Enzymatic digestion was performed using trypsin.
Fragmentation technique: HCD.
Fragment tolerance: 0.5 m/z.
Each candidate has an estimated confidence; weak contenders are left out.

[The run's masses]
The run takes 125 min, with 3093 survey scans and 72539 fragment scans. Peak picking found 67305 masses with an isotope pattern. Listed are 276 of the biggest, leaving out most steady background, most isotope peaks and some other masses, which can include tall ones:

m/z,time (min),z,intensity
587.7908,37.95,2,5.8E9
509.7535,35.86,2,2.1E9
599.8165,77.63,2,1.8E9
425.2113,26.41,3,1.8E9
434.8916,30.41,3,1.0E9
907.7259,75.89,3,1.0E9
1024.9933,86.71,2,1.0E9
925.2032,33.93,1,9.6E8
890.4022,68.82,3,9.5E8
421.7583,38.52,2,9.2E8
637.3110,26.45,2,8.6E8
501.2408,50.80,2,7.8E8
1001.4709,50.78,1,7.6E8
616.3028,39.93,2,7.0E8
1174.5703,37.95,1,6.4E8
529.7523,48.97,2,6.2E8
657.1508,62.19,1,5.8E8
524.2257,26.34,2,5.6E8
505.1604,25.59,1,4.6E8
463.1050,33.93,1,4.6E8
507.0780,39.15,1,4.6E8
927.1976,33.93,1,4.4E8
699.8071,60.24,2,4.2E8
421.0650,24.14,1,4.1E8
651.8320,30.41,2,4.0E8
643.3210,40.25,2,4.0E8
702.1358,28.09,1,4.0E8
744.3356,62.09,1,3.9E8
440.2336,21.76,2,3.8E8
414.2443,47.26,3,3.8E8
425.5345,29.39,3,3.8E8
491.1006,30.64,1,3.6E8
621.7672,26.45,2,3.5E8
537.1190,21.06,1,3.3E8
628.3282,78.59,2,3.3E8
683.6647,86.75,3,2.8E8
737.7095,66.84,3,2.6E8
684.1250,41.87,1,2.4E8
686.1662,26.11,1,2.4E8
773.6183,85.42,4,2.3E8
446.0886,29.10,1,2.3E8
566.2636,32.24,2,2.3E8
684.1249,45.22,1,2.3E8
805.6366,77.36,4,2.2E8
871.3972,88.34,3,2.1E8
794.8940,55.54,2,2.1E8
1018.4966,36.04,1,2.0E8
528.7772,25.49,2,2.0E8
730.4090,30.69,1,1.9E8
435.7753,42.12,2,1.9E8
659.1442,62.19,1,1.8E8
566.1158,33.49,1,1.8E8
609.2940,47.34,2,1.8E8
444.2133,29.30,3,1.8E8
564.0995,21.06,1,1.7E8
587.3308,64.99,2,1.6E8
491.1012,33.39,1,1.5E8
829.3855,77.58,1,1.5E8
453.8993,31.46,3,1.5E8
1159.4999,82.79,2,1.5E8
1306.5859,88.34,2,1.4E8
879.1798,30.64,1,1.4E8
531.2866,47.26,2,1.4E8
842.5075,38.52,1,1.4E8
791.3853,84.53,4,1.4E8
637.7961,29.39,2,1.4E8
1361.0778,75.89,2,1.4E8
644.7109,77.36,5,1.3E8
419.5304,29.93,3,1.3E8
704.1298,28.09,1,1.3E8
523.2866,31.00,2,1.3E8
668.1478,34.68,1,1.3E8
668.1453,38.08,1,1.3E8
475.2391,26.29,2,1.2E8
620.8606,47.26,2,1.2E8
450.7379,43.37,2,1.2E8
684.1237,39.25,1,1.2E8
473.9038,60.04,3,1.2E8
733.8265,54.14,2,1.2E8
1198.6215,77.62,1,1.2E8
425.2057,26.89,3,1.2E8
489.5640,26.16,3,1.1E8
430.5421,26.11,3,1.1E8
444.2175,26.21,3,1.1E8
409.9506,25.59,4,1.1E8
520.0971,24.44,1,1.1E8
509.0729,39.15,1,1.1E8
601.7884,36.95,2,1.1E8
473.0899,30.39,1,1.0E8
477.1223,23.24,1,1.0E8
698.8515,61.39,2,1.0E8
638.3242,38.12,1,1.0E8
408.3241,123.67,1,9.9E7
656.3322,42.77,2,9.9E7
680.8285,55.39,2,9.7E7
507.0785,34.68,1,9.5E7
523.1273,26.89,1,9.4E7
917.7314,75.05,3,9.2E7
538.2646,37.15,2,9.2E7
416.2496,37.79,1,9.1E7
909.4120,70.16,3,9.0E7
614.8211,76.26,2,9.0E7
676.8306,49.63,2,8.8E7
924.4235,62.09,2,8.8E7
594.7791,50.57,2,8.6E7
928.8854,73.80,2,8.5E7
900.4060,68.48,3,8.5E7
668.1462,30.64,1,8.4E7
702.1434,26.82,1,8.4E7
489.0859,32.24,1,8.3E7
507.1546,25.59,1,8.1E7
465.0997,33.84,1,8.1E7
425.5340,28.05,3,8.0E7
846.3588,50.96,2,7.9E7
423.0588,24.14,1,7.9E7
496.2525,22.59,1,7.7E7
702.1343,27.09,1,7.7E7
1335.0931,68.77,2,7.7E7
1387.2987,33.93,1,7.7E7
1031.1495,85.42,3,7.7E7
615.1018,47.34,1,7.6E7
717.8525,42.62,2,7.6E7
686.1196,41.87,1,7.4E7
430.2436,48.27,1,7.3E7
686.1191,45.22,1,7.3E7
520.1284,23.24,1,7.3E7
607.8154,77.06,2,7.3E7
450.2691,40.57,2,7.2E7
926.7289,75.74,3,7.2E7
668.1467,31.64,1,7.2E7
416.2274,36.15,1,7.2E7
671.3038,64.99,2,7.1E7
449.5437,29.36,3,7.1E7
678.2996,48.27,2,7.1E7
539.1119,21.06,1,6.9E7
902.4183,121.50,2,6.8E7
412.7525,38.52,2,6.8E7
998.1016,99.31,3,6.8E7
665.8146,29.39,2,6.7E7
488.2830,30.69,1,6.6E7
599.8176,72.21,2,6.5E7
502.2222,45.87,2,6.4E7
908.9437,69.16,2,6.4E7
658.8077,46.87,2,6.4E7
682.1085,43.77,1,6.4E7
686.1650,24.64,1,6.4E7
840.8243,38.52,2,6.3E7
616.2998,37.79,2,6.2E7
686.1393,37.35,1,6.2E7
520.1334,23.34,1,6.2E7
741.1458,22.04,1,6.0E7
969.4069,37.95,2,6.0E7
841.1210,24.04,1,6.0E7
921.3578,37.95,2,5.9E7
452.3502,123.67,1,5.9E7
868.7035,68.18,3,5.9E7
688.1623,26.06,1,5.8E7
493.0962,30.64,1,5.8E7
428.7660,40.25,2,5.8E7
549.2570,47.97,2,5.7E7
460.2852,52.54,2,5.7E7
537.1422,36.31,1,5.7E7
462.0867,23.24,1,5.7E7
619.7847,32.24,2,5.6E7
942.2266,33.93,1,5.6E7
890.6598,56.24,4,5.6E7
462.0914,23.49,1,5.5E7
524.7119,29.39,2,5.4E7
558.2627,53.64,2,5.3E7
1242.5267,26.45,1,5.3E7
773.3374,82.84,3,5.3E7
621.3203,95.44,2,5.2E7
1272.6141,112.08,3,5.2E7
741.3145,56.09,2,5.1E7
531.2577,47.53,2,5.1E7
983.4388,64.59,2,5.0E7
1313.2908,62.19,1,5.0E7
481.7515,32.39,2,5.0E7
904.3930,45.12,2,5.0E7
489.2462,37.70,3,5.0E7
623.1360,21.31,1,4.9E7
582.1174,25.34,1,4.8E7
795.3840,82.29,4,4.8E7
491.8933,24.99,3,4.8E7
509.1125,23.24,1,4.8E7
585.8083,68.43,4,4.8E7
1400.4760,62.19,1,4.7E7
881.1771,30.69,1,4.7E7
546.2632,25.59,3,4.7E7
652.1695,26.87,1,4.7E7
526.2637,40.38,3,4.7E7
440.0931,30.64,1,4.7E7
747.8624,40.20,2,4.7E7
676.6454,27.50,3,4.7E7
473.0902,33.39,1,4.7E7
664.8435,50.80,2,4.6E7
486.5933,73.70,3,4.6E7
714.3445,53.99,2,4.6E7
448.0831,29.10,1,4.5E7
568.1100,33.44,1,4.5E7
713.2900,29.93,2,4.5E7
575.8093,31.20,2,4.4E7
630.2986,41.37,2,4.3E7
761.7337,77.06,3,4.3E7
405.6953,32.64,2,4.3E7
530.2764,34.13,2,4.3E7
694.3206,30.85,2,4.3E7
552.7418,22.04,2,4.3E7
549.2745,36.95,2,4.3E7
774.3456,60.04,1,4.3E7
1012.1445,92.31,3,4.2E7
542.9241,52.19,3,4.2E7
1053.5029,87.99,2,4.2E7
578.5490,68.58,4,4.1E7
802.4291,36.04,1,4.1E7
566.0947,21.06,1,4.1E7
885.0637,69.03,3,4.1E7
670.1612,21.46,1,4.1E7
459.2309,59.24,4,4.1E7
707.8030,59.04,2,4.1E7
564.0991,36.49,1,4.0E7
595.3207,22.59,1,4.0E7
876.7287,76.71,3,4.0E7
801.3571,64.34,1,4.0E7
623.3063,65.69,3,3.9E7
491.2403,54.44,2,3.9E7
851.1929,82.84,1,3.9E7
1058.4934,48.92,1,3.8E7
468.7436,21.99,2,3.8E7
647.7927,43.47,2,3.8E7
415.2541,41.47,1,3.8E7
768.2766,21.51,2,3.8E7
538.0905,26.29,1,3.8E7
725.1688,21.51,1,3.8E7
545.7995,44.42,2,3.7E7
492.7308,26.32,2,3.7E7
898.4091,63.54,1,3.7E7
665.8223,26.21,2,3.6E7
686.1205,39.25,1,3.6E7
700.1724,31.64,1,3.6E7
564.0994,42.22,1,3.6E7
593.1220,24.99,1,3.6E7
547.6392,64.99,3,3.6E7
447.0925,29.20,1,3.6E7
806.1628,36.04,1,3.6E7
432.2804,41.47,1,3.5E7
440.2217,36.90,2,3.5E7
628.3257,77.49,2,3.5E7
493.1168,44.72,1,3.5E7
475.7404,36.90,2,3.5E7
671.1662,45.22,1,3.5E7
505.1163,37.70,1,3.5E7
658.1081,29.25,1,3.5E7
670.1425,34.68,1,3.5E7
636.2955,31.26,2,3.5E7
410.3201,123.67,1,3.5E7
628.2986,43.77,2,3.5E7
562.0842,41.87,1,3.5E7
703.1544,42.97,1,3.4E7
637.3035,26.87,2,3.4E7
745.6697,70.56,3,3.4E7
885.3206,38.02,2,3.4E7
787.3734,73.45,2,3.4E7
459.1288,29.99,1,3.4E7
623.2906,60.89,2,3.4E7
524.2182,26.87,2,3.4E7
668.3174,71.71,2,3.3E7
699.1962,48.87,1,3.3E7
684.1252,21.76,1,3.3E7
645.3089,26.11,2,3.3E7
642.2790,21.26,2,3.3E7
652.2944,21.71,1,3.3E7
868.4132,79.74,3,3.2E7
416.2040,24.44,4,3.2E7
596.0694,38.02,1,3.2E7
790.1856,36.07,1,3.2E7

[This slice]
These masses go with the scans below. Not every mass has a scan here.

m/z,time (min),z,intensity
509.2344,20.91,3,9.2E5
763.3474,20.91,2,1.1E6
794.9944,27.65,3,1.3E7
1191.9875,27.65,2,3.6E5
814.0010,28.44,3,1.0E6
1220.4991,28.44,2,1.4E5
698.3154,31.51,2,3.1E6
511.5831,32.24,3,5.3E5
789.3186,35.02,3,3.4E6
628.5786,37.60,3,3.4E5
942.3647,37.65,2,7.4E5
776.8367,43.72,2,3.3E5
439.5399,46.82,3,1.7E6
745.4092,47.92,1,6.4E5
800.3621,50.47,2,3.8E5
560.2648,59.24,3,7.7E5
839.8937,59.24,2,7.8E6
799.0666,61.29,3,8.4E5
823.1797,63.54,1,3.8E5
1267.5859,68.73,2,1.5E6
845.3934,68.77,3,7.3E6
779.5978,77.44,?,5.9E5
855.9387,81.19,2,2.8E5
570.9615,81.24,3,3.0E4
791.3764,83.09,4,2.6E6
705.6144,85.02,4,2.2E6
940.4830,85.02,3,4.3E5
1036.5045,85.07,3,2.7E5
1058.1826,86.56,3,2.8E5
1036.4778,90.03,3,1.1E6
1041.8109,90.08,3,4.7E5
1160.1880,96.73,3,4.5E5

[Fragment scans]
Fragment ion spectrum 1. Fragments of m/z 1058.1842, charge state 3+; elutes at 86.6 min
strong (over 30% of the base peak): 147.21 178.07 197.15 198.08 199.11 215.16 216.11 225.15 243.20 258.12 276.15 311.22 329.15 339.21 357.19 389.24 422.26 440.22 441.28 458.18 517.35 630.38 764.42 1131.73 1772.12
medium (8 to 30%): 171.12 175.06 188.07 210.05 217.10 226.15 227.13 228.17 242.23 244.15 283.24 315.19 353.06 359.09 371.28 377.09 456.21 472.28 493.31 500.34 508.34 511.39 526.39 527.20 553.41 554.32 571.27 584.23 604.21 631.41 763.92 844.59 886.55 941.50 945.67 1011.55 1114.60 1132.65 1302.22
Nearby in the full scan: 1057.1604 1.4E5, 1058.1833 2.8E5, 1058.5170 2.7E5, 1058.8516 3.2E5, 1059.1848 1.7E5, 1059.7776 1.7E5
Candidate peptides:
1. ELNTLC(cam)SELNVEPFHEEGETTILQLEK - 99%
Interpreted peaks:
a2	215.16
b4-H2O	440.22
b3-H2O	339.21
y4	517.35
y3	389.24
b3	357.19
b2	243.20
y5	630.38
y2-H2O	258.12
a3	329.15
b2-H2O	225.15
b4-H2O M+1	441.28
y10	1131.73
b4	458.18
y2	276.15
y1	147.21
y3-H2O	371.28
y8	945.67
b5-H2O	553.41
b19++ or y10-NH3	1114.60
y16-H2O++	941.50
y4-NH3	500.34
y10 M+1	1132.65
b5	571.27
y7	844.59
y13++	763.92

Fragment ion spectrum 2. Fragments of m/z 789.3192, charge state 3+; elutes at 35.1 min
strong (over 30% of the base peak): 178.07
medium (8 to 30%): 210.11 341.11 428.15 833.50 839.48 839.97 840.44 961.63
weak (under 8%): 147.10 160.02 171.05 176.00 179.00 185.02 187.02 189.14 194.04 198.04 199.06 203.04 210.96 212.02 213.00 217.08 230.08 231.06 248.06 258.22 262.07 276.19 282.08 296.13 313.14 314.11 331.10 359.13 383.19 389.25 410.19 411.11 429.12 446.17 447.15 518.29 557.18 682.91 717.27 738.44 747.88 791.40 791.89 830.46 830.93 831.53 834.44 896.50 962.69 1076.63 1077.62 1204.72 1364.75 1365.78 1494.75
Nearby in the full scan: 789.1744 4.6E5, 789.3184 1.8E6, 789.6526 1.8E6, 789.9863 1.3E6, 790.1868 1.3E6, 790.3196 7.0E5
Candidate peptides:
1. C(cam)SQ(-nh3)SENPSEC(cam)QDKGEEELEK - 75%
Interpreted peaks:
y14++	839.48
b3-H2O	341.11
b4-H2O	428.15
y7	833.50
y8	961.63
b3	359.13
y1	147.10
b4	446.17
y3	389.25
y2-H2O	258.22
y2	276.19
b2	248.06
b2-H2O	230.08
y9	1076.63
y4	518.29
y7 M+1	834.44
a3	331.10
b5-H2O	557.18
y15++	896.50
y8 M+1	962.69
y10	1204.72
y11	1364.75
y11++	682.91
y11 M+1	1365.78
b4 M+1	447.15

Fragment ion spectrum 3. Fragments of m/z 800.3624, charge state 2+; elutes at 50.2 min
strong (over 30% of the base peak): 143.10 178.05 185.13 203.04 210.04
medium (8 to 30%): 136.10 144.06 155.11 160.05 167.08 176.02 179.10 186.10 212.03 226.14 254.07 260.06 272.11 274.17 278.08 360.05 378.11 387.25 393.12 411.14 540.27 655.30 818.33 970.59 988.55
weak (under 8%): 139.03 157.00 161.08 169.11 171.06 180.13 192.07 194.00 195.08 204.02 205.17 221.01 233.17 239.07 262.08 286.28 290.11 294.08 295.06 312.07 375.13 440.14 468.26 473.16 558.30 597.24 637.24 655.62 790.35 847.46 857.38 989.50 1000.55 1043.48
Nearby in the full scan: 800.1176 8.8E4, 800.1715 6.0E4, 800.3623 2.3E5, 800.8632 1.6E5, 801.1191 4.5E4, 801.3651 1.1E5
Candidate peptides:
1. LGPPSEEDYPQPSSP - 80%
Interpreted peaks:
a2	143.10
y2	203.04
y4	387.25
Y immonium	136.10
b9	988.55
b9-H2O	970.59
y3-H2O	272.11
y3	290.11
b2	171.06
b9 M+1	989.50

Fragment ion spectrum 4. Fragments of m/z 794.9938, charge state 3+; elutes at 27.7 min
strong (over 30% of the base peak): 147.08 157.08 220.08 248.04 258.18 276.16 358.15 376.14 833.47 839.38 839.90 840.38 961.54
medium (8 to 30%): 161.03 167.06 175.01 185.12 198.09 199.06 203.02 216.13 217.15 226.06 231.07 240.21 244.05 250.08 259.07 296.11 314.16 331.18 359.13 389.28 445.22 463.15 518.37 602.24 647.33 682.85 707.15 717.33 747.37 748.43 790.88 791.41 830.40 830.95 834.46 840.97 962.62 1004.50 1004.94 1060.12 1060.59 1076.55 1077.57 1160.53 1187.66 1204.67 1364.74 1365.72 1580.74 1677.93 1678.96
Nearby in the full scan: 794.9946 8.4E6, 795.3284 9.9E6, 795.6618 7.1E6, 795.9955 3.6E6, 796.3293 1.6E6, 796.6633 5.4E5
Candidate peptides:
1. C(cam)SQSENPSEC(cam)QDKGEEELEK - 99%
Interpreted peaks:
y14++	839.38
a2	220.08
y7	833.47
y8	961.54
y2-H2O	258.18
y2	276.16
b2	248.04
y1	147.08
b3-H2O	358.15
b3	376.14
y9	1076.55
y3	389.28
y11	1364.74
y8 M+1	962.62
y11++	682.85
b4-H2O	445.22
y9 M+1	1077.57
y7 M+1	834.46
y11 M+1	1365.72
y4	518.37
y13++	790.88
y14-H2O++	830.40
y5	647.33
y13	1580.74
y12++	747.37
y17++	1004.50
y10	1204.67
b4	463.15

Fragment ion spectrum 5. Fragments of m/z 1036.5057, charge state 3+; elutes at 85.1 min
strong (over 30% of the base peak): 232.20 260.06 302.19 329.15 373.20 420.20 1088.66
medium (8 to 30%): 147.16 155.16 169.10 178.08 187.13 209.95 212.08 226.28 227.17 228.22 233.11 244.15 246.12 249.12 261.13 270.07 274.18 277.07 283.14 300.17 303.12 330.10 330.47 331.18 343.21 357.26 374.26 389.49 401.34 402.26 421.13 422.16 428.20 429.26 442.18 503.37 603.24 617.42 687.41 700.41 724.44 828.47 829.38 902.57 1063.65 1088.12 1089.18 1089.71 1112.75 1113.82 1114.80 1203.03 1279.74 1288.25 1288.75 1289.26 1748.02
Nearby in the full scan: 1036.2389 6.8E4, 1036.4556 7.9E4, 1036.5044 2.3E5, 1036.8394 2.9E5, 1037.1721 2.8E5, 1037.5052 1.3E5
Candidate peptides:
1. C(cam)VC(cam)LPGFVPSDKPNYC(cam)TPLNTALNLEK - 90%
Interpreted peaks:
b3	420.20
a2	232.20
b2	260.06
y10	1112.75
y23++	1288.25
b3 M+1	421.13
y15	1748.02
y6 or b6	687.41
y10 M+1	1113.82
y8	902.57
y3	389.49
y4	503.37
y19++	1088.12
y1	147.16

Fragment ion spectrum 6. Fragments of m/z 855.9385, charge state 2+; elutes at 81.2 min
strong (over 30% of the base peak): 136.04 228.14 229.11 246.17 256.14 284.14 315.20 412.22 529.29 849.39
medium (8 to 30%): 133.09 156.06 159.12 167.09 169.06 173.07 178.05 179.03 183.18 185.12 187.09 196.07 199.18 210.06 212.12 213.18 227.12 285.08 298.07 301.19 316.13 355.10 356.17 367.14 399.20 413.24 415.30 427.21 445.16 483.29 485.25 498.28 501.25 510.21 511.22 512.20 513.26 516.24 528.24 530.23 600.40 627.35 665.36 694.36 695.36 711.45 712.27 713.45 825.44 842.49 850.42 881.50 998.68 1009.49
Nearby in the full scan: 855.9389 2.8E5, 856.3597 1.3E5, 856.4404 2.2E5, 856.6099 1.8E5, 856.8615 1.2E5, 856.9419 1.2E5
Candidate peptides:
1. IVEGQDAEVGLAPWQV - 99%
Interpreted peaks:
y2-H2O	228.14
y2	246.17
y4	529.29
y5	600.40
W immonium	159.12
a2	185.12
b2	213.18
b4	399.20
b8	842.49
y3-NH3	415.30
y4 M+1	530.23
y4-H2O	511.22
y9 or b10	998.68
b5-NH3	510.21
b8-NH3	825.44
y6 or b7	713.45

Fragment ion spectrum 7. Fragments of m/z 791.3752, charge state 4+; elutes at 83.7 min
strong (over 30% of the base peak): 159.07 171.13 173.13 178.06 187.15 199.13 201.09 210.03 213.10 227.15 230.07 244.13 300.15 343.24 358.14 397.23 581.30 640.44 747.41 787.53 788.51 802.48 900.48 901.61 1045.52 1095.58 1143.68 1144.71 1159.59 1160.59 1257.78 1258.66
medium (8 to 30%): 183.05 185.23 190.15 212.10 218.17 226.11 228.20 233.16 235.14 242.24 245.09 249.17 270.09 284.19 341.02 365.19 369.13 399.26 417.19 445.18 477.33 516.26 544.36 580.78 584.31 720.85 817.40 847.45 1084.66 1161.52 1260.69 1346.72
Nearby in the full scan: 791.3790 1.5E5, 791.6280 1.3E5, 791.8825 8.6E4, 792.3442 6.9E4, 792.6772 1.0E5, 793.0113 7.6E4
Candidate peptides:
1. KDPEGLFLQDNIVAEFSVDENGHMSATAK - 85%
2. KDPEGLFLQDNIVAEFSVDETGQMSATAK + a sodium ion in place of a proton (+21.982 Da) (site open) - 5%
Interpreted peaks for the first candidate:
b7	787.53
y11	1160.59
b2	244.13
b3++	171.13
b6	640.44
y14++	747.41
b7 M+1	788.51
b11	1257.78
y10	1045.52
b2-NH3	227.15
y8	802.48
b8	900.48
b10	1143.68
y2	218.17
b2-H2O	226.11
y11 M+1	1161.52
y13	1346.72
y5	477.33
y16++	847.45
y11++	580.78

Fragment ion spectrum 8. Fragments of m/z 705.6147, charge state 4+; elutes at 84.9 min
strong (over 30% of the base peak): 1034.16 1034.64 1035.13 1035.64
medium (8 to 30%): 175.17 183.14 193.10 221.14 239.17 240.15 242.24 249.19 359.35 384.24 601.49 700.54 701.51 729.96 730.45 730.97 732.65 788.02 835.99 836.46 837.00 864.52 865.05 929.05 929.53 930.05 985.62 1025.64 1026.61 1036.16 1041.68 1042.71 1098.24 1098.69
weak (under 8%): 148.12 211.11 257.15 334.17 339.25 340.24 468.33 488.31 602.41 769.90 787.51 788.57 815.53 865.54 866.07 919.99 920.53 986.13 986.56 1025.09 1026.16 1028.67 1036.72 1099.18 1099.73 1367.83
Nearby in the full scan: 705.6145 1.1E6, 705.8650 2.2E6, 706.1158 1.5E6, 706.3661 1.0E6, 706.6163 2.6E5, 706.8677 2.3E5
Candidate peptides:
1. YGYLQKPLEGPDNFRPEDVIEALR - 99%
Interpreted peaks:
y18++	1034.16
b2	221.14
y15++	864.52
y9	1041.68
y6	700.54
a2	193.10
y1	175.17
y3	359.35
y16++	929.05
y9 M+1	1042.71
y14++	835.99
b3	384.24
y19+++	732.65
b4++	249.19
y5	601.49
y17++	985.62
y19++	1098.24
y13++	787.51
y7	815.53
y4	488.31
y18-H2O++	1025.09

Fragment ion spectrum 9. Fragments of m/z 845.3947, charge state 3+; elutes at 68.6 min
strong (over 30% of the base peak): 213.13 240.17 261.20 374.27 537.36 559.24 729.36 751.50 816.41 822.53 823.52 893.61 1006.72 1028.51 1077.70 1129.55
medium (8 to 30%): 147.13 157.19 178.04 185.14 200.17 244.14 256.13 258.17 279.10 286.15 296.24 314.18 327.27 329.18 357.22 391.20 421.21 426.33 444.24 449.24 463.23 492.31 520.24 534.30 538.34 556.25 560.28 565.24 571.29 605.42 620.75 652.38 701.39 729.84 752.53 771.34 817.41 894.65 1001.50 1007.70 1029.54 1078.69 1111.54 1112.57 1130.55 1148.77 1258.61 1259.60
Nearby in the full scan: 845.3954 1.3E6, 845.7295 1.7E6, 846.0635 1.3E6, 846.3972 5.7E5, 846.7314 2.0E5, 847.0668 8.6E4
Candidate peptides:
1. KEPAC(cam)DDPDTEQAALAAVDYINK - 99%
Interpreted peaks:
y7	822.53
b7	816.41
y2	261.20
y8	893.61
b2-H2O	240.17
y9	1006.72
y10	1077.70
b10	1129.55
b9	1028.51
y4	537.36
y6	751.50
y3	374.27
b13++	729.36
y7 M+1	823.52
b11	1258.61
y9 M+1	1007.70
b10 M+1	1130.55
y11	1148.77
b7 M+1	817.41
y5	652.38
y8 M+1	894.65
b2	258.17
a3	327.27
b10-H2O	1111.54
y10 M+1	1078.69
b4	426.33
b9 M+1	1029.54
y1	147.13
b10++	565.24
b11 M+1	1259.60
y4 M+1	538.34
y6 M+1	752.53
b6	701.39

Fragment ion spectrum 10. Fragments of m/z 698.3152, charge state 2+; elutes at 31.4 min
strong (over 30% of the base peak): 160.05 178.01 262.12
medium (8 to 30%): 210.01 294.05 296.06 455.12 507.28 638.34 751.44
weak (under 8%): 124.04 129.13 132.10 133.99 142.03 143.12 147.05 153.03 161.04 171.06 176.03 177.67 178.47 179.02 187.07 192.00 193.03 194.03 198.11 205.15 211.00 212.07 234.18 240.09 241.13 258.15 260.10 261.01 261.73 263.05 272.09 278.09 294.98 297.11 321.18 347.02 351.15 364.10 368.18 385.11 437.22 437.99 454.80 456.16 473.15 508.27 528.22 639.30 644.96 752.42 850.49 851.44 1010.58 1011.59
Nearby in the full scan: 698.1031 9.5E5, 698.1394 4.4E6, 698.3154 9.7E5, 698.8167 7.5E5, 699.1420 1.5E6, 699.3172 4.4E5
Candidate peptides:
1. EQQC(cam)VIMGESSK - 90%
Interpreted peaks:
y6	638.34
y5	507.28
y7	751.44
y1-H2O	129.13
y3	321.18
b2-H2O	240.09
b3-H2O	368.18
y1	147.05
y9	1010.58
y8	850.49
y6 M+1	639.30
b2	258.15
y2	234.18
y5 M+1	508.27
b4-H2O	528.22
y9 M+1	1011.59
y8 M+1	851.44
y7 M+1	752.42

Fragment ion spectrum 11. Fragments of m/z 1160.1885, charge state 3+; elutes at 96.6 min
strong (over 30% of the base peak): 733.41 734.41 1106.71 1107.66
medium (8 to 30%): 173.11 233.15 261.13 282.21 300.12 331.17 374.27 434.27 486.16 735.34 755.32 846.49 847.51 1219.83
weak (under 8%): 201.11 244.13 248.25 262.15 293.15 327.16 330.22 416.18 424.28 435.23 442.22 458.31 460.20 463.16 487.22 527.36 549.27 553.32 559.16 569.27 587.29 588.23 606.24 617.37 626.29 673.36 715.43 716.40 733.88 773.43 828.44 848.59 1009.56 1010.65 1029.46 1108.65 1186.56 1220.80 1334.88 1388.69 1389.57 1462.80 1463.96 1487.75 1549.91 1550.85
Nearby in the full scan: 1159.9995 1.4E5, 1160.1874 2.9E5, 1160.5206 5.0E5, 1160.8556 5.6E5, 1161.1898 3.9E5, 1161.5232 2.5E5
Candidate peptides:
1. SDPYYENC(cam)C(cam)AGAVLSLESGADLPYLPSDWTK - 99%
Interpreted peaks:
y6	733.41
y9	1106.71
y9 M+1	1107.66
b3	300.12
y7	846.49
y3	434.27
b6	755.32
y10	1219.83
y7 M+1	847.51
b3-H2O	282.21
b5	626.29
y6-H2O	715.43
y2	248.25
y8	1009.56
b13	1487.75
y14 M+1	1550.85
y13	1462.80
y10 M+1	1220.80
y7-H2O	828.44
y3-H2O	416.18
y4	549.27
y14	1549.91
b4	463.16
b8	1029.46
y13 M+1	1463.96
y8 M+1	1010.65

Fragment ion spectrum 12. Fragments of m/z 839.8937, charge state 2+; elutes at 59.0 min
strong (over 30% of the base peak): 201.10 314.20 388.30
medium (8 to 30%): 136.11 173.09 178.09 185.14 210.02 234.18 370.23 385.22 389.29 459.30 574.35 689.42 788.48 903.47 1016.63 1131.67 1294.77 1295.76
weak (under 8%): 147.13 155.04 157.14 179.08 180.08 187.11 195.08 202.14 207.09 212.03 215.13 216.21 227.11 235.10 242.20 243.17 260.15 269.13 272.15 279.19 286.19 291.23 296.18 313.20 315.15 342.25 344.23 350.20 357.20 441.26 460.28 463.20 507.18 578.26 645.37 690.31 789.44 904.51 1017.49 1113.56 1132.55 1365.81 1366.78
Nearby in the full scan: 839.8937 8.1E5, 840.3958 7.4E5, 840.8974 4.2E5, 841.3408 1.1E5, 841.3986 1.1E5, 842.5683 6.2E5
Candidate peptides:
1. AELAYDLDVDDAPGSK - 99%
Interpreted peaks:
y4	388.30
b2	201.10
b3	314.20
y5	459.30
a2	173.09
y9	903.47
y7	689.42
y8	788.48
Y immonium	136.11
y4 M+1	389.29
y11	1131.67
y12	1294.77
y10	1016.63
b4	385.22
y4-H2O	370.23
y12 M+1	1295.76
y6	574.35
y2	234.18
y3	291.23
y10 M+1	1017.49
y13	1365.81
y5-H2O	441.26
y9 M+1	904.51
y5 M+1	460.28
y11 M+1	1132.55
y7 M+1	690.31
b3-H2O	296.18
y13 M+1	1366.78
a4	357.20
a3	286.19
b6-H2O	645.37
y1	147.13
y11-H2O	1113.56
y8 M+1	789.44

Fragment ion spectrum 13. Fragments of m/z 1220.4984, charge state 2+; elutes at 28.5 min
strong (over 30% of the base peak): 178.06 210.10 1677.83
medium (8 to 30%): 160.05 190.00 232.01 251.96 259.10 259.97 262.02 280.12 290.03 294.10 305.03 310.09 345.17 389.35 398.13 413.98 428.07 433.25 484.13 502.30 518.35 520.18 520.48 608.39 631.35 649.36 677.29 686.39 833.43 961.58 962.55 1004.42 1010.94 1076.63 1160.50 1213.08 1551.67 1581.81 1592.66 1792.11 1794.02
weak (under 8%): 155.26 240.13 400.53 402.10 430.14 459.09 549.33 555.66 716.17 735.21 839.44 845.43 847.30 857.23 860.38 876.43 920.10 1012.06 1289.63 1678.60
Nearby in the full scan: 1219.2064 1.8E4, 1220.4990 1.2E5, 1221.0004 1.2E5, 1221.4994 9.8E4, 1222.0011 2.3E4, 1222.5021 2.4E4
Against scan 4, this peptide measures about 57.02 Da heavier. Shared peaks include that scan's y3, y4, y7, y8, y9, y14++ and y17++. Shifted by that mass: that scan's b3 to 433.25, b4 to 520.18.
Candidate peptides:
1. (cam)-C(cam)SQSENPSEC(cam)QDKGEEELEK - 70%
Interpreted peaks:
y14	1677.83
y8	961.58
y3	389.35
b4	520.18
y9	1076.63
y8 M+1	962.55
y7	833.43
y4	518.35
b3	433.25
b5	649.36
y17++	1004.42
b4-H2O	502.30
b5-H2O	631.35
y14++	839.44
b7	860.38

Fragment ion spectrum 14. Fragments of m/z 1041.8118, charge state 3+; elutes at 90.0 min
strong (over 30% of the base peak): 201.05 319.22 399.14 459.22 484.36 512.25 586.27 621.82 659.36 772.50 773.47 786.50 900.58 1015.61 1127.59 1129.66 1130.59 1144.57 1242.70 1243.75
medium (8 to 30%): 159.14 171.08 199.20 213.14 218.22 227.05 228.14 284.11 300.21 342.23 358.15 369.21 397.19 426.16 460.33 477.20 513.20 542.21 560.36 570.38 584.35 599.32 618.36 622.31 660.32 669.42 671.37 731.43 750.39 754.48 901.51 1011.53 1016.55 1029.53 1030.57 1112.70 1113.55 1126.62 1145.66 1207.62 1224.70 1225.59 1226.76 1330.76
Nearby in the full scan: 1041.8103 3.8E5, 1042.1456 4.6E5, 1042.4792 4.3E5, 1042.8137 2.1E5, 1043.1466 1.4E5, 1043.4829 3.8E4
Candidate peptides:
1. DPEGLFLQDNIVAEFSVDENGHM(ox)C(cam)ATAK - 85%
Interpreted peaks:
b7	772.50
b11	1242.70
b11 M+1	1243.75
b10	1129.66
b5	512.25
b6	659.36
b10 M+1	1130.59
b8	900.58
b4	399.14
b9	1015.61
b7 M+1	773.47
y3	319.22
b11-NH3	1225.59
b6 M+1	660.32
b3	342.23
b5 M+1	513.20
b2	213.14
b8 M+1	901.51
b9 M+1	1016.55
y2	218.22
y20++	1112.70
b7-H2O	754.48

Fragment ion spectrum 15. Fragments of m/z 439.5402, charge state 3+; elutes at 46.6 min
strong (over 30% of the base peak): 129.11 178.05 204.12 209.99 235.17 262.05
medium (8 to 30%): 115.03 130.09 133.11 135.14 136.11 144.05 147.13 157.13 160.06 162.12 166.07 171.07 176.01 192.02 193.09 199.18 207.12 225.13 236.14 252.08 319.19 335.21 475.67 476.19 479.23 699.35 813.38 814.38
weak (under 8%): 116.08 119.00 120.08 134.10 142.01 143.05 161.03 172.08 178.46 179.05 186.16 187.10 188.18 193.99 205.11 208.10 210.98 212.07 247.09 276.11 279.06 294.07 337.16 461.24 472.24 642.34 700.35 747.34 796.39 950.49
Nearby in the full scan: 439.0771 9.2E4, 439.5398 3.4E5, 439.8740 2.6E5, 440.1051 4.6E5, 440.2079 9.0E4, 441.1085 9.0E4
Candidate peptides:
1. RGGGGGSGGGNGGAGGGK - 90%
Interpreted peaks:
a1 or y1-H2O	129.11
y2	204.12
b3++	136.11
y7++	252.08
y1	147.13
b5++	193.09
y2-NH3	187.10
b11-H2O	796.39

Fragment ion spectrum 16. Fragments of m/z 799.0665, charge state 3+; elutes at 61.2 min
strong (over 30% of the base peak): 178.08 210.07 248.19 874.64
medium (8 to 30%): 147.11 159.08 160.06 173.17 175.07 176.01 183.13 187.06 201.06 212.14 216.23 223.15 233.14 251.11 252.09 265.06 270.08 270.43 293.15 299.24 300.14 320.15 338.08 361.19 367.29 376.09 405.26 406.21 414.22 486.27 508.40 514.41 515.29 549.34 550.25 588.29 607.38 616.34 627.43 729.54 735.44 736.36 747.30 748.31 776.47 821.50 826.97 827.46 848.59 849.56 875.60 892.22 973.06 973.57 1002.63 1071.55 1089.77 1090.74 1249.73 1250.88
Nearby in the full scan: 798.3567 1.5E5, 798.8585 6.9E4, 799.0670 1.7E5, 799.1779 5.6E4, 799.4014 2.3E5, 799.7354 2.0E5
Candidate peptides:
1. ISSYYETSSQC(cam)SKPGIVFITK - 99%
Interpreted peaks:
y2	248.19
y8	874.64
a2	173.17
b2-H2O	183.13
b3-H2O	270.08
y4	508.40
b2	201.06
y15++	826.97
y1	147.11
y3	361.19
y10	1089.77
y11	1249.73
y5	607.38
y14++	776.47
y8 M+1	875.60
y10 M+1	1090.74
y11 M+1	1250.88
y17++	973.06
y9	1002.63

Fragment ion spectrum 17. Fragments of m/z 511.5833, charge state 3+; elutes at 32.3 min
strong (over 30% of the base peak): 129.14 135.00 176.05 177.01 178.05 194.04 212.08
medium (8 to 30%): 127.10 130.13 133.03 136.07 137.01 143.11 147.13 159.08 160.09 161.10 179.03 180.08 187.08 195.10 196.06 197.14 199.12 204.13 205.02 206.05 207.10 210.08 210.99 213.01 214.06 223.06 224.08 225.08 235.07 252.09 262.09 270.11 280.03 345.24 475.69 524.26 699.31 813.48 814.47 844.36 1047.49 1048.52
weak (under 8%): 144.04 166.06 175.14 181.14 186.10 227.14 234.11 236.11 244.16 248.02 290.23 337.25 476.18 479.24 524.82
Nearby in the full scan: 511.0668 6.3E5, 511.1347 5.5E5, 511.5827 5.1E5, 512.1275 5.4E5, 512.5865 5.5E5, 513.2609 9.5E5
Candidate peptides:
1. GPASLGSEPHPSPGGSV - 50%
Interpreted peaks:
y2-H2O	187.08
b8	699.31
a2	127.10
y3	262.09
y3-H2O	244.16

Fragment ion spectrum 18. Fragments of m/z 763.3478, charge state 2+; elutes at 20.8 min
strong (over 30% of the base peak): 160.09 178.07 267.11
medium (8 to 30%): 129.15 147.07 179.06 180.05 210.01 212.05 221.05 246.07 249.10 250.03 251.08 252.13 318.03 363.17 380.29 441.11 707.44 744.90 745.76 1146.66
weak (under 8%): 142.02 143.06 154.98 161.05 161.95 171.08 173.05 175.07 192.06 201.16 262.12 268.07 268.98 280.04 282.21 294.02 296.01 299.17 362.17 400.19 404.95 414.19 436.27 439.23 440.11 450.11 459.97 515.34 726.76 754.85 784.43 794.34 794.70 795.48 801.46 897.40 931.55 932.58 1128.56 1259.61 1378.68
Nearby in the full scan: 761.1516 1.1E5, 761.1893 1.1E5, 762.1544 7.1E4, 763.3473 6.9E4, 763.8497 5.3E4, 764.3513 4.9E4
Candidate peptides:
1. EHLSQHSSQETDK - 99%
Interpreted peaks:
b2	267.11
b2-H2O	249.10
b3	380.29
y1	147.07
y1-H2O	129.15
y3	363.17
y6	707.44
y2	262.12
b3-H2O	362.17
y7	794.34
a4	439.23
b7-H2O	801.46
y12-H2O	1378.68
y10-H2O	1128.56
y8	931.55
y11	1259.61

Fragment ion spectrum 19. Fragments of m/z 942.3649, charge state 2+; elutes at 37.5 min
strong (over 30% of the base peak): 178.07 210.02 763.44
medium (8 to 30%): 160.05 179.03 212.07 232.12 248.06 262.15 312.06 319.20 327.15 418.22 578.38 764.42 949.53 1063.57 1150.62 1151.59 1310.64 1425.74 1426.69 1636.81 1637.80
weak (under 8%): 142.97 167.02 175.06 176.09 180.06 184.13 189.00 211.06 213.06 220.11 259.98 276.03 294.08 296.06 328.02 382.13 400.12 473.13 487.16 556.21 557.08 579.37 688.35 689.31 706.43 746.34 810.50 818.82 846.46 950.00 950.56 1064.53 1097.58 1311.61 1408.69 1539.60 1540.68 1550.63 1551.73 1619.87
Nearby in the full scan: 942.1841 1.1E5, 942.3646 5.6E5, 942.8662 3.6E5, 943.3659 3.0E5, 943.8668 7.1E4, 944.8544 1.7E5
Candidate peptides:
1. SC(cam)PNDC(cam)SNWGQC(cam)VSGR - 99%
Interpreted peaks:
y7	763.44
y8	949.53
y10	1150.62
y3	319.20
y9	1063.57
y7 M+1	764.42
y5	578.38
b3-H2O	327.15
y14	1636.81
y12	1425.74
y14 M+1	1637.80
y11	1310.64
b2	248.06
y12 M+1	1426.69
y10 M+1	1151.59
y2	232.12
y4	418.22
y5 M+1	579.37
y6-H2O	688.35
a2	220.11
y9 M+1	1064.53
y11 M+1	1311.61
y6	706.43
y13	1539.60
y13 M+1	1540.68
y12-NH3	1408.69
y7-NH3	746.34
b5-H2O	556.21
y14-NH3	1619.87

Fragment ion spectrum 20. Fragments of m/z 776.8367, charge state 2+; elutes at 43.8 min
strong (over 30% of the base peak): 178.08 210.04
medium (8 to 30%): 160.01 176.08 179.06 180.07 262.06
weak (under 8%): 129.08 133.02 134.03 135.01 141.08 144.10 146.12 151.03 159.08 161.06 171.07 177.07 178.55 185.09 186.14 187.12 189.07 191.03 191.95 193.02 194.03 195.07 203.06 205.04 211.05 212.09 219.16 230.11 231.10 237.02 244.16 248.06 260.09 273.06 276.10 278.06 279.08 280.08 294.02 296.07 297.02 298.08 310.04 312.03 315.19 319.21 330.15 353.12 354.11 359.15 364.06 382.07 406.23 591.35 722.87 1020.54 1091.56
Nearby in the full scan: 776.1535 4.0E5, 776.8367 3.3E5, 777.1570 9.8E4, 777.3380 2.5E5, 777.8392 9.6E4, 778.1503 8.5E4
Candidate peptides:
1. ADQFANEWGQSGKD - 90%
Interpreted peaks:
y2	262.06
y6	591.35
b2	187.12
b3	315.19
y4	406.23
y2-H2O	244.16
y3	319.21
y9	1020.54

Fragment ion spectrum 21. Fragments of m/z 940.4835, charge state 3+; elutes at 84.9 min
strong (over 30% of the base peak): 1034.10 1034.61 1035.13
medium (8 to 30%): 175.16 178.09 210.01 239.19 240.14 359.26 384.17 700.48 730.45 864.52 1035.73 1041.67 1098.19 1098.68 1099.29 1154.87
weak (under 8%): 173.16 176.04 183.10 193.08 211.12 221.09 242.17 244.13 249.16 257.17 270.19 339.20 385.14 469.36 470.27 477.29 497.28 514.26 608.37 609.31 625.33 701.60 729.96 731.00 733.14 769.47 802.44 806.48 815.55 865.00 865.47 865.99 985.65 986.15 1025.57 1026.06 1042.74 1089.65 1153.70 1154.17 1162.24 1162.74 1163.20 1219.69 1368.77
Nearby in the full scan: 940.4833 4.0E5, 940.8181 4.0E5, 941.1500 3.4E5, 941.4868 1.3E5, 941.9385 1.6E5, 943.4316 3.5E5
The same neutral mass as scan 8, in a different charge state and at about the same time. Recurring here: that scan's y3, y6, y7, y9, y15++, y17++, y18++ and y19++.
Candidate peptides:
1. YGYLQKPLEGPDNFRPEDVIEALR - 99%
Interpreted peaks:
y18++	1034.10
b3	384.17
y19++	1098.19
y6	700.48
y9	1041.67
y3	359.26
y15++	864.52
y1	175.16
b2	221.09
y20++	1162.24
y9 M+1	1042.74
y7	815.55
b3 M+1	385.14
y17++	985.65
y6 M+1	701.60
y2-H2O	270.19
b4	497.28
b5-NH3	608.37
y4-H2O	470.27
b5	625.33
a2	193.08

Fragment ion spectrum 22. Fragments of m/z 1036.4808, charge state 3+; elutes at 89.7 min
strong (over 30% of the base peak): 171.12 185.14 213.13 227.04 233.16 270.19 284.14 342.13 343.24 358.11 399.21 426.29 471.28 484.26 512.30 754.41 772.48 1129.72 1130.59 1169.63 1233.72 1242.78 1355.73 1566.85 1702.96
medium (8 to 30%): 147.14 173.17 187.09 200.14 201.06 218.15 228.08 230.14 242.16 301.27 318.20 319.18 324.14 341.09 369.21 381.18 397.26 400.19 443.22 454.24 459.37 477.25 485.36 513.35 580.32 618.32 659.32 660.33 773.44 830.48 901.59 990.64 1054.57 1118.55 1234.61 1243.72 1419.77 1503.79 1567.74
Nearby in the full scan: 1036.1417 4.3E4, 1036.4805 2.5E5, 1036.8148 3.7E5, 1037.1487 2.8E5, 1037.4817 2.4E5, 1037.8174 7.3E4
Against scan 14, the neutral mass is about 15.99 Da lighter. The peaks in common include scan 14's b3, b4, b5, b6, b7, b10, b11 and y2.
Candidate peptides:
1. DPEGLFLQDNIVAEFSVDENGHMC(cam)ATAK - 90%
Interpreted peaks:
b5	512.30
b4	399.21
b7	772.48
b2	213.13
a2	185.14
y11	1233.72
b3	342.13
b10	1129.72
b11	1242.78
b7-H2O	754.41
b10 M+1	1130.59
y14	1566.85
b3-H2O	324.14
b5 M+1	513.35
b6	659.32
b4-H2O	381.18
b4 M+1	400.19
y2-H2O or b4++	200.14
y10	1118.55
y2	218.15
y11 M+1	1234.61
y1	147.14
b7 M+1	773.44
y13	1419.77
b11 M+1	1243.72
y14 M+1	1567.74
y3-H2O	301.27

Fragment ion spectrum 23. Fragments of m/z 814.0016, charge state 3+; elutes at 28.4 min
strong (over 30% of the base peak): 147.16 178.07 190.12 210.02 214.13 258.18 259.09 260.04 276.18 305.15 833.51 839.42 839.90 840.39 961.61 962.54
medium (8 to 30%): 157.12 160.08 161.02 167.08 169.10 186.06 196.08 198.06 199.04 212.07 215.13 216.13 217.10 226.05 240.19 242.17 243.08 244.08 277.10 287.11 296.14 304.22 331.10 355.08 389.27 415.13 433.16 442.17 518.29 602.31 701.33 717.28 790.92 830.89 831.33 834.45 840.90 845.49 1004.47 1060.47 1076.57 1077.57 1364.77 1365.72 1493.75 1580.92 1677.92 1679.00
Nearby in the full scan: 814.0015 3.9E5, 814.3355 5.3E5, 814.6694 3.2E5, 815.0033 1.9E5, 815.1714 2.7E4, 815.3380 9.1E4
Against scan 4, this peptide measures about 57.02 Da heavier. Recurring here: that scan's y4, y7, y8, y9, y11, y13++, y14++ and y17++. Shifted by that mass: scan 4's b2 to 305.15, b3 to 433.16.
Candidate peptides:
1. (cam)-C(cam)SQSENPSEC(cam)QDKGEEELEK - 70%
Interpreted peaks:
y14++	839.42
y8	961.61
y7	833.51
a1	190.12
y2-H2O	258.18
y1	147.16
y2	276.18
y4++	260.04
b2	305.15
y8 M+1	962.54
y3	389.27
y9	1076.57
y7 M+1	834.45
y9 M+1	1077.57
y4	518.29
b2-H2O	287.11
y14	1677.92
y14 M+1	1679.00
b3-H2O	415.13
y13++	790.92
y11	1364.77
y17++	1004.47
y12	1493.75
b3	433.16

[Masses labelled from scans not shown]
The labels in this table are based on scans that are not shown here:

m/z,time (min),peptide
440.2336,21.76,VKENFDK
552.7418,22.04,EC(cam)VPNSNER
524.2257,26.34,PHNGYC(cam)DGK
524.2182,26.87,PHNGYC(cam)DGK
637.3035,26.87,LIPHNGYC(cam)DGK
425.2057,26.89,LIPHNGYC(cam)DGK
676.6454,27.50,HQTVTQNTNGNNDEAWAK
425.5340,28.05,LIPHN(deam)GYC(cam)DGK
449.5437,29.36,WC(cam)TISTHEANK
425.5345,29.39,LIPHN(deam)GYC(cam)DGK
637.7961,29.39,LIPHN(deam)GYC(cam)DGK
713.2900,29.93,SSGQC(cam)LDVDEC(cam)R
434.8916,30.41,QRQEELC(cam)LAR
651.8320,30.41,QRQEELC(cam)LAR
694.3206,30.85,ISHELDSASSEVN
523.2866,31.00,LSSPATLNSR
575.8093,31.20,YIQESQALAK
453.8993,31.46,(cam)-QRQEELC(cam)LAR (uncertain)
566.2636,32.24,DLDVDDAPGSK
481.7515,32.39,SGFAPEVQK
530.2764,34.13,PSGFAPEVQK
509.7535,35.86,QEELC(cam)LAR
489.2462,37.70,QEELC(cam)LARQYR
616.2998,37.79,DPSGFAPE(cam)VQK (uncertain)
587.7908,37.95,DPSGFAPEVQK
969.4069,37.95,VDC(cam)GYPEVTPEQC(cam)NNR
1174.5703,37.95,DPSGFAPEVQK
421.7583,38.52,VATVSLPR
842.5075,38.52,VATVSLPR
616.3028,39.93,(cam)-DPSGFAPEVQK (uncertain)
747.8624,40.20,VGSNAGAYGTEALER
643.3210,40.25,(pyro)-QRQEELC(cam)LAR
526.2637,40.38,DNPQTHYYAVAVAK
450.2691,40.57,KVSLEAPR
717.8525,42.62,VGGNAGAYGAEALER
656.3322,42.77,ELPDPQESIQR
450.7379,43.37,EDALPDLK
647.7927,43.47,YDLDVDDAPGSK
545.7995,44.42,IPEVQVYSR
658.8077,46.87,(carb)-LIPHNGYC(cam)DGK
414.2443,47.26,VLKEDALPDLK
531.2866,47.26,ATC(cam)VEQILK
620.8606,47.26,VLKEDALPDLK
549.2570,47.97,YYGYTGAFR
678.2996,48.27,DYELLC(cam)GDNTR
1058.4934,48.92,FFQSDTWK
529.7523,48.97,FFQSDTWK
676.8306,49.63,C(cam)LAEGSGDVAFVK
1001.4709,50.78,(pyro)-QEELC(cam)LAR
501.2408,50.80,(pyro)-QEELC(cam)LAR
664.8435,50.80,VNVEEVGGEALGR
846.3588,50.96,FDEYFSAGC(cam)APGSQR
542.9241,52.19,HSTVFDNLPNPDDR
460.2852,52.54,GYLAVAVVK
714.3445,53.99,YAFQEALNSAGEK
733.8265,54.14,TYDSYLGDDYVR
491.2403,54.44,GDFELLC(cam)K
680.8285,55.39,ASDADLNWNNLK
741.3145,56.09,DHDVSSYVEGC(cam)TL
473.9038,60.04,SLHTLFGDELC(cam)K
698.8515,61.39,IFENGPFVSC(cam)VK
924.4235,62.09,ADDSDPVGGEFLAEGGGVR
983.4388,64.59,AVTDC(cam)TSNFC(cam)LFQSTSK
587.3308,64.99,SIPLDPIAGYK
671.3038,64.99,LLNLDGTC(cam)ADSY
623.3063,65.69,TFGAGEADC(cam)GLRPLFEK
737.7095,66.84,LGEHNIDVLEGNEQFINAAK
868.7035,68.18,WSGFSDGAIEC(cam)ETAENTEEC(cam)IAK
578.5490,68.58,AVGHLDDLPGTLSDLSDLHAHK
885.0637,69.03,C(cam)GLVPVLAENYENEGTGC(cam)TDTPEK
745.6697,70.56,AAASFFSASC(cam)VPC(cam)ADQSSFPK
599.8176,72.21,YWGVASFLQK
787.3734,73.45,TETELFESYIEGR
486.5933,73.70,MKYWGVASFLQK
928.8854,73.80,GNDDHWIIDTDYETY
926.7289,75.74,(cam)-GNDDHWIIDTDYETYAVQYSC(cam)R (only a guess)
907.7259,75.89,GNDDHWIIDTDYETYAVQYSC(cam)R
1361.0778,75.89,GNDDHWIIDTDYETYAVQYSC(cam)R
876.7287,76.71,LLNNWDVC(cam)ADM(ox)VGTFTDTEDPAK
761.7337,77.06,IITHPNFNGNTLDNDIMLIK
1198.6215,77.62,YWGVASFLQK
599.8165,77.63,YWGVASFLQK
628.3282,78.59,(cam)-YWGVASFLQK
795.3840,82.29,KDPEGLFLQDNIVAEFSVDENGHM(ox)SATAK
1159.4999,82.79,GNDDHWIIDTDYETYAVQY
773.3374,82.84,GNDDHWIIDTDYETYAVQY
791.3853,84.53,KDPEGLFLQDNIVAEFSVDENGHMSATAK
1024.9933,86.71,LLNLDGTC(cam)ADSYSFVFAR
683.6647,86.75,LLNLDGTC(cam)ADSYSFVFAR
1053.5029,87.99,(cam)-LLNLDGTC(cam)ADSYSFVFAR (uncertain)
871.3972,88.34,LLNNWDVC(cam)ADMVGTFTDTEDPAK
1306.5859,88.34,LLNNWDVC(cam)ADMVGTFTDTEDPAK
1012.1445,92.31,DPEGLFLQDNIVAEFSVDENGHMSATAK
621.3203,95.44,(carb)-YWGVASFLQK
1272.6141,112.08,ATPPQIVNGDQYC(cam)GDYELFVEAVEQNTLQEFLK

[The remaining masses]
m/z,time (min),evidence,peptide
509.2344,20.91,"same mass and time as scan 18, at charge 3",EHLSQHSSQETDK
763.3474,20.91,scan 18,EHLSQHSSQETDK
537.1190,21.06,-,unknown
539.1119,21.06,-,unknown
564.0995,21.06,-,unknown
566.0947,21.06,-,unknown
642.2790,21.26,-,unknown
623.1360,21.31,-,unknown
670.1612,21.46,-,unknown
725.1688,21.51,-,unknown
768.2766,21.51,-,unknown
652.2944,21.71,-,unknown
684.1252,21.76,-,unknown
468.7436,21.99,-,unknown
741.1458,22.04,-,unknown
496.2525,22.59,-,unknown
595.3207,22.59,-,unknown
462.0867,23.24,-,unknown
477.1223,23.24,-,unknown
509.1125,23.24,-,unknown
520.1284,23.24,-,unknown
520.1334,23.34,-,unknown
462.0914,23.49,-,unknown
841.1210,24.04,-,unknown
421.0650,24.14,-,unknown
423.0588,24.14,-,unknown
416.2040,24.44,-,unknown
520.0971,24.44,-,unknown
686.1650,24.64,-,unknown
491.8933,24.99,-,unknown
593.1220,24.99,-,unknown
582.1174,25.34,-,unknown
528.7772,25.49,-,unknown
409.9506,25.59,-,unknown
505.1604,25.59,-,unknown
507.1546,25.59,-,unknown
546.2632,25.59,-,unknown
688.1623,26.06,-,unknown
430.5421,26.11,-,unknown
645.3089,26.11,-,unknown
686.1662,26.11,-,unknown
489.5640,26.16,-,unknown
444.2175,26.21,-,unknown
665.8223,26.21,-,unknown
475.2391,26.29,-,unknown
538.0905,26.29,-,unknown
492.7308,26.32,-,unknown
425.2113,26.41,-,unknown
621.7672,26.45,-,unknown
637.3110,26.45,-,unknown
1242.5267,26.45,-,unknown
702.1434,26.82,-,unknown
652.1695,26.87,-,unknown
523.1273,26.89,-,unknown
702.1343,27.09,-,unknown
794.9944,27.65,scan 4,C(cam)SQSENPSEC(cam)QDKGEEELEK
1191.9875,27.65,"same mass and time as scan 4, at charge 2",C(cam)SQSENPSEC(cam)QDKGEEELEK
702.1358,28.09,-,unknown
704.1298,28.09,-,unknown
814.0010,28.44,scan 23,(cam)-C(cam)SQSENPSEC(cam)QDKGEEELEK (uncertain)
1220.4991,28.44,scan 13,(cam)-C(cam)SQSENPSEC(cam)QDKGEEELEK (uncertain)
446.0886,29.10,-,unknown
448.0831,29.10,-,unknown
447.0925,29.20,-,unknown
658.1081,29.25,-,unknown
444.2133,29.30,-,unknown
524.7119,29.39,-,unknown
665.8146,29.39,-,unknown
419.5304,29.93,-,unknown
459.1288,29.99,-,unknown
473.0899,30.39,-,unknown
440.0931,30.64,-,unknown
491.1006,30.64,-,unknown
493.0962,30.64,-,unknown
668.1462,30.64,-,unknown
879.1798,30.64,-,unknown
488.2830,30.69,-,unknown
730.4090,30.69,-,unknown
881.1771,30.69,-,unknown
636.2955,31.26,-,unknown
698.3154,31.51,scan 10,EQQC(cam)VIMGESSK
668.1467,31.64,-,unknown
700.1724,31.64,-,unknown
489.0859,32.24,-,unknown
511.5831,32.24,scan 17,GPASLGSEPHPSPGGSV (only a guess)
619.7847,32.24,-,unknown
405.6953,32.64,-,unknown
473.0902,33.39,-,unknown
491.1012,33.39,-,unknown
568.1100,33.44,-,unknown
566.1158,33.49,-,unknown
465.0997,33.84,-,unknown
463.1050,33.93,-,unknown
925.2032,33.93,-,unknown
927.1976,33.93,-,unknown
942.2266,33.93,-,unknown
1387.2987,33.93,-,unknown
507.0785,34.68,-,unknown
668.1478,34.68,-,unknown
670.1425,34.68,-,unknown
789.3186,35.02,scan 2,C(cam)SQ(-nh3)SENPSEC(cam)QDKGEEELEK (uncertain)
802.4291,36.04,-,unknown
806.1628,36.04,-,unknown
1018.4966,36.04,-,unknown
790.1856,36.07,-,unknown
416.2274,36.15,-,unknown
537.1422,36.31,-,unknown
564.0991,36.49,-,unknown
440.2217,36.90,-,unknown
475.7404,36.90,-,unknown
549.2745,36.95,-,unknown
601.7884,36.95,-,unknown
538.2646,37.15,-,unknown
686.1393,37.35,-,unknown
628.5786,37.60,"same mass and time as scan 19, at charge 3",SC(cam)PNDC(cam)SNWGQC(cam)VSGR
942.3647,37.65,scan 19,SC(cam)PNDC(cam)SNWGQC(cam)VSGR
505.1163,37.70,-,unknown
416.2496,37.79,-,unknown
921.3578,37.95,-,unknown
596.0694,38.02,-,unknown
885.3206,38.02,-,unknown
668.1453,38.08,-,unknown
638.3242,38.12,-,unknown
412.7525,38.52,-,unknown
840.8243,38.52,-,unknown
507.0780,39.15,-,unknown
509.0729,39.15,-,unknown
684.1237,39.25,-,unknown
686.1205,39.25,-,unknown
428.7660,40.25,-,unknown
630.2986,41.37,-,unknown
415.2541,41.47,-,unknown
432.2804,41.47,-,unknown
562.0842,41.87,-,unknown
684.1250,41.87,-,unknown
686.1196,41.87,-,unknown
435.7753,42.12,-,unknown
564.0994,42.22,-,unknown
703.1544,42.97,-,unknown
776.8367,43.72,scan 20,ADQFANEWGQSGKD
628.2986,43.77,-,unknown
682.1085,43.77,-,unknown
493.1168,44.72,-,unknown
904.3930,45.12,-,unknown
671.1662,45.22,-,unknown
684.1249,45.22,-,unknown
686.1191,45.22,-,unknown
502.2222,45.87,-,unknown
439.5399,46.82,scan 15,RGGGGGSGGGNGGAGGGK
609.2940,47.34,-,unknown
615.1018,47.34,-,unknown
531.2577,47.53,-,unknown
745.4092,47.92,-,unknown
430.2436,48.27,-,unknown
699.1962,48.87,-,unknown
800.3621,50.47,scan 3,LGPPSEEDYPQPSSP (uncertain)
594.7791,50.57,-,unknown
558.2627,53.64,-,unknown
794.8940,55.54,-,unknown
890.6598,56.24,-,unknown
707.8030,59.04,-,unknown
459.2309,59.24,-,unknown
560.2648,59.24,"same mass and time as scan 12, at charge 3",AELAYDLDVDDAPGSK
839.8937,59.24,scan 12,AELAYDLDVDDAPGSK
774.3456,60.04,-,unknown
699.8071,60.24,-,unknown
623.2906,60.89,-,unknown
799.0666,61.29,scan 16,ISSYYETSSQC(cam)SKPGIVFITK
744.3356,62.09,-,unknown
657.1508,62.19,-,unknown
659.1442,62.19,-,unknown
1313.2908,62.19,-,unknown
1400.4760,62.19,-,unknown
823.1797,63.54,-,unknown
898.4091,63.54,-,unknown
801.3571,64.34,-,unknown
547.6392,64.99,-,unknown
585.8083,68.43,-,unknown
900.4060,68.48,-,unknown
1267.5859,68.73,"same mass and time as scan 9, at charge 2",KEPAC(cam)DDPDTEQAALAAVDYINK
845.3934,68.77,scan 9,KEPAC(cam)DDPDTEQAALAAVDYINK
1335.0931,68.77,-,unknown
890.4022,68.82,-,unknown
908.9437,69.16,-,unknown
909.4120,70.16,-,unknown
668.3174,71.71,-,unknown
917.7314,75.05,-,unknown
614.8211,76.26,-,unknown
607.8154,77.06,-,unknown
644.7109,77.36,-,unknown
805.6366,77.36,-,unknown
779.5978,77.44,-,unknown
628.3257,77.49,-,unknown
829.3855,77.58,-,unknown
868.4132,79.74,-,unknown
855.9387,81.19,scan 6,IVEGQDAEVGLAPWQV
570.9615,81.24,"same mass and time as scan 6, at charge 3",IVEGQDAEVGLAPWQV
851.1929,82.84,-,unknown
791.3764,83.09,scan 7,KDPEGLFLQDNIVAEFSVDENGHMSATAK
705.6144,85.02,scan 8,YGYLQKPLEGPDNFRPEDVIEALR
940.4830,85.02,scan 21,YGYLQKPLEGPDNFRPEDVIEALR
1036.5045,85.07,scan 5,C(cam)VC(cam)LPGFVPSDKPNYC(cam)TPLNTALNLEK
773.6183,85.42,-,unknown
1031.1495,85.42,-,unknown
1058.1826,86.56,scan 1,ELNTLC(cam)SELNVEPFHEEGETTILQLEK
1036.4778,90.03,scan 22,DPEGLFLQDNIVAEFSVDENGHMC(cam)ATAK
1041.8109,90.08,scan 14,DPEGLFLQDNIVAEFSVDENGHM(ox)C(cam)ATAK
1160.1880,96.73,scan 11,SDPYYENC(cam)C(cam)AGAVLSLESGADLPYLPSDWTK
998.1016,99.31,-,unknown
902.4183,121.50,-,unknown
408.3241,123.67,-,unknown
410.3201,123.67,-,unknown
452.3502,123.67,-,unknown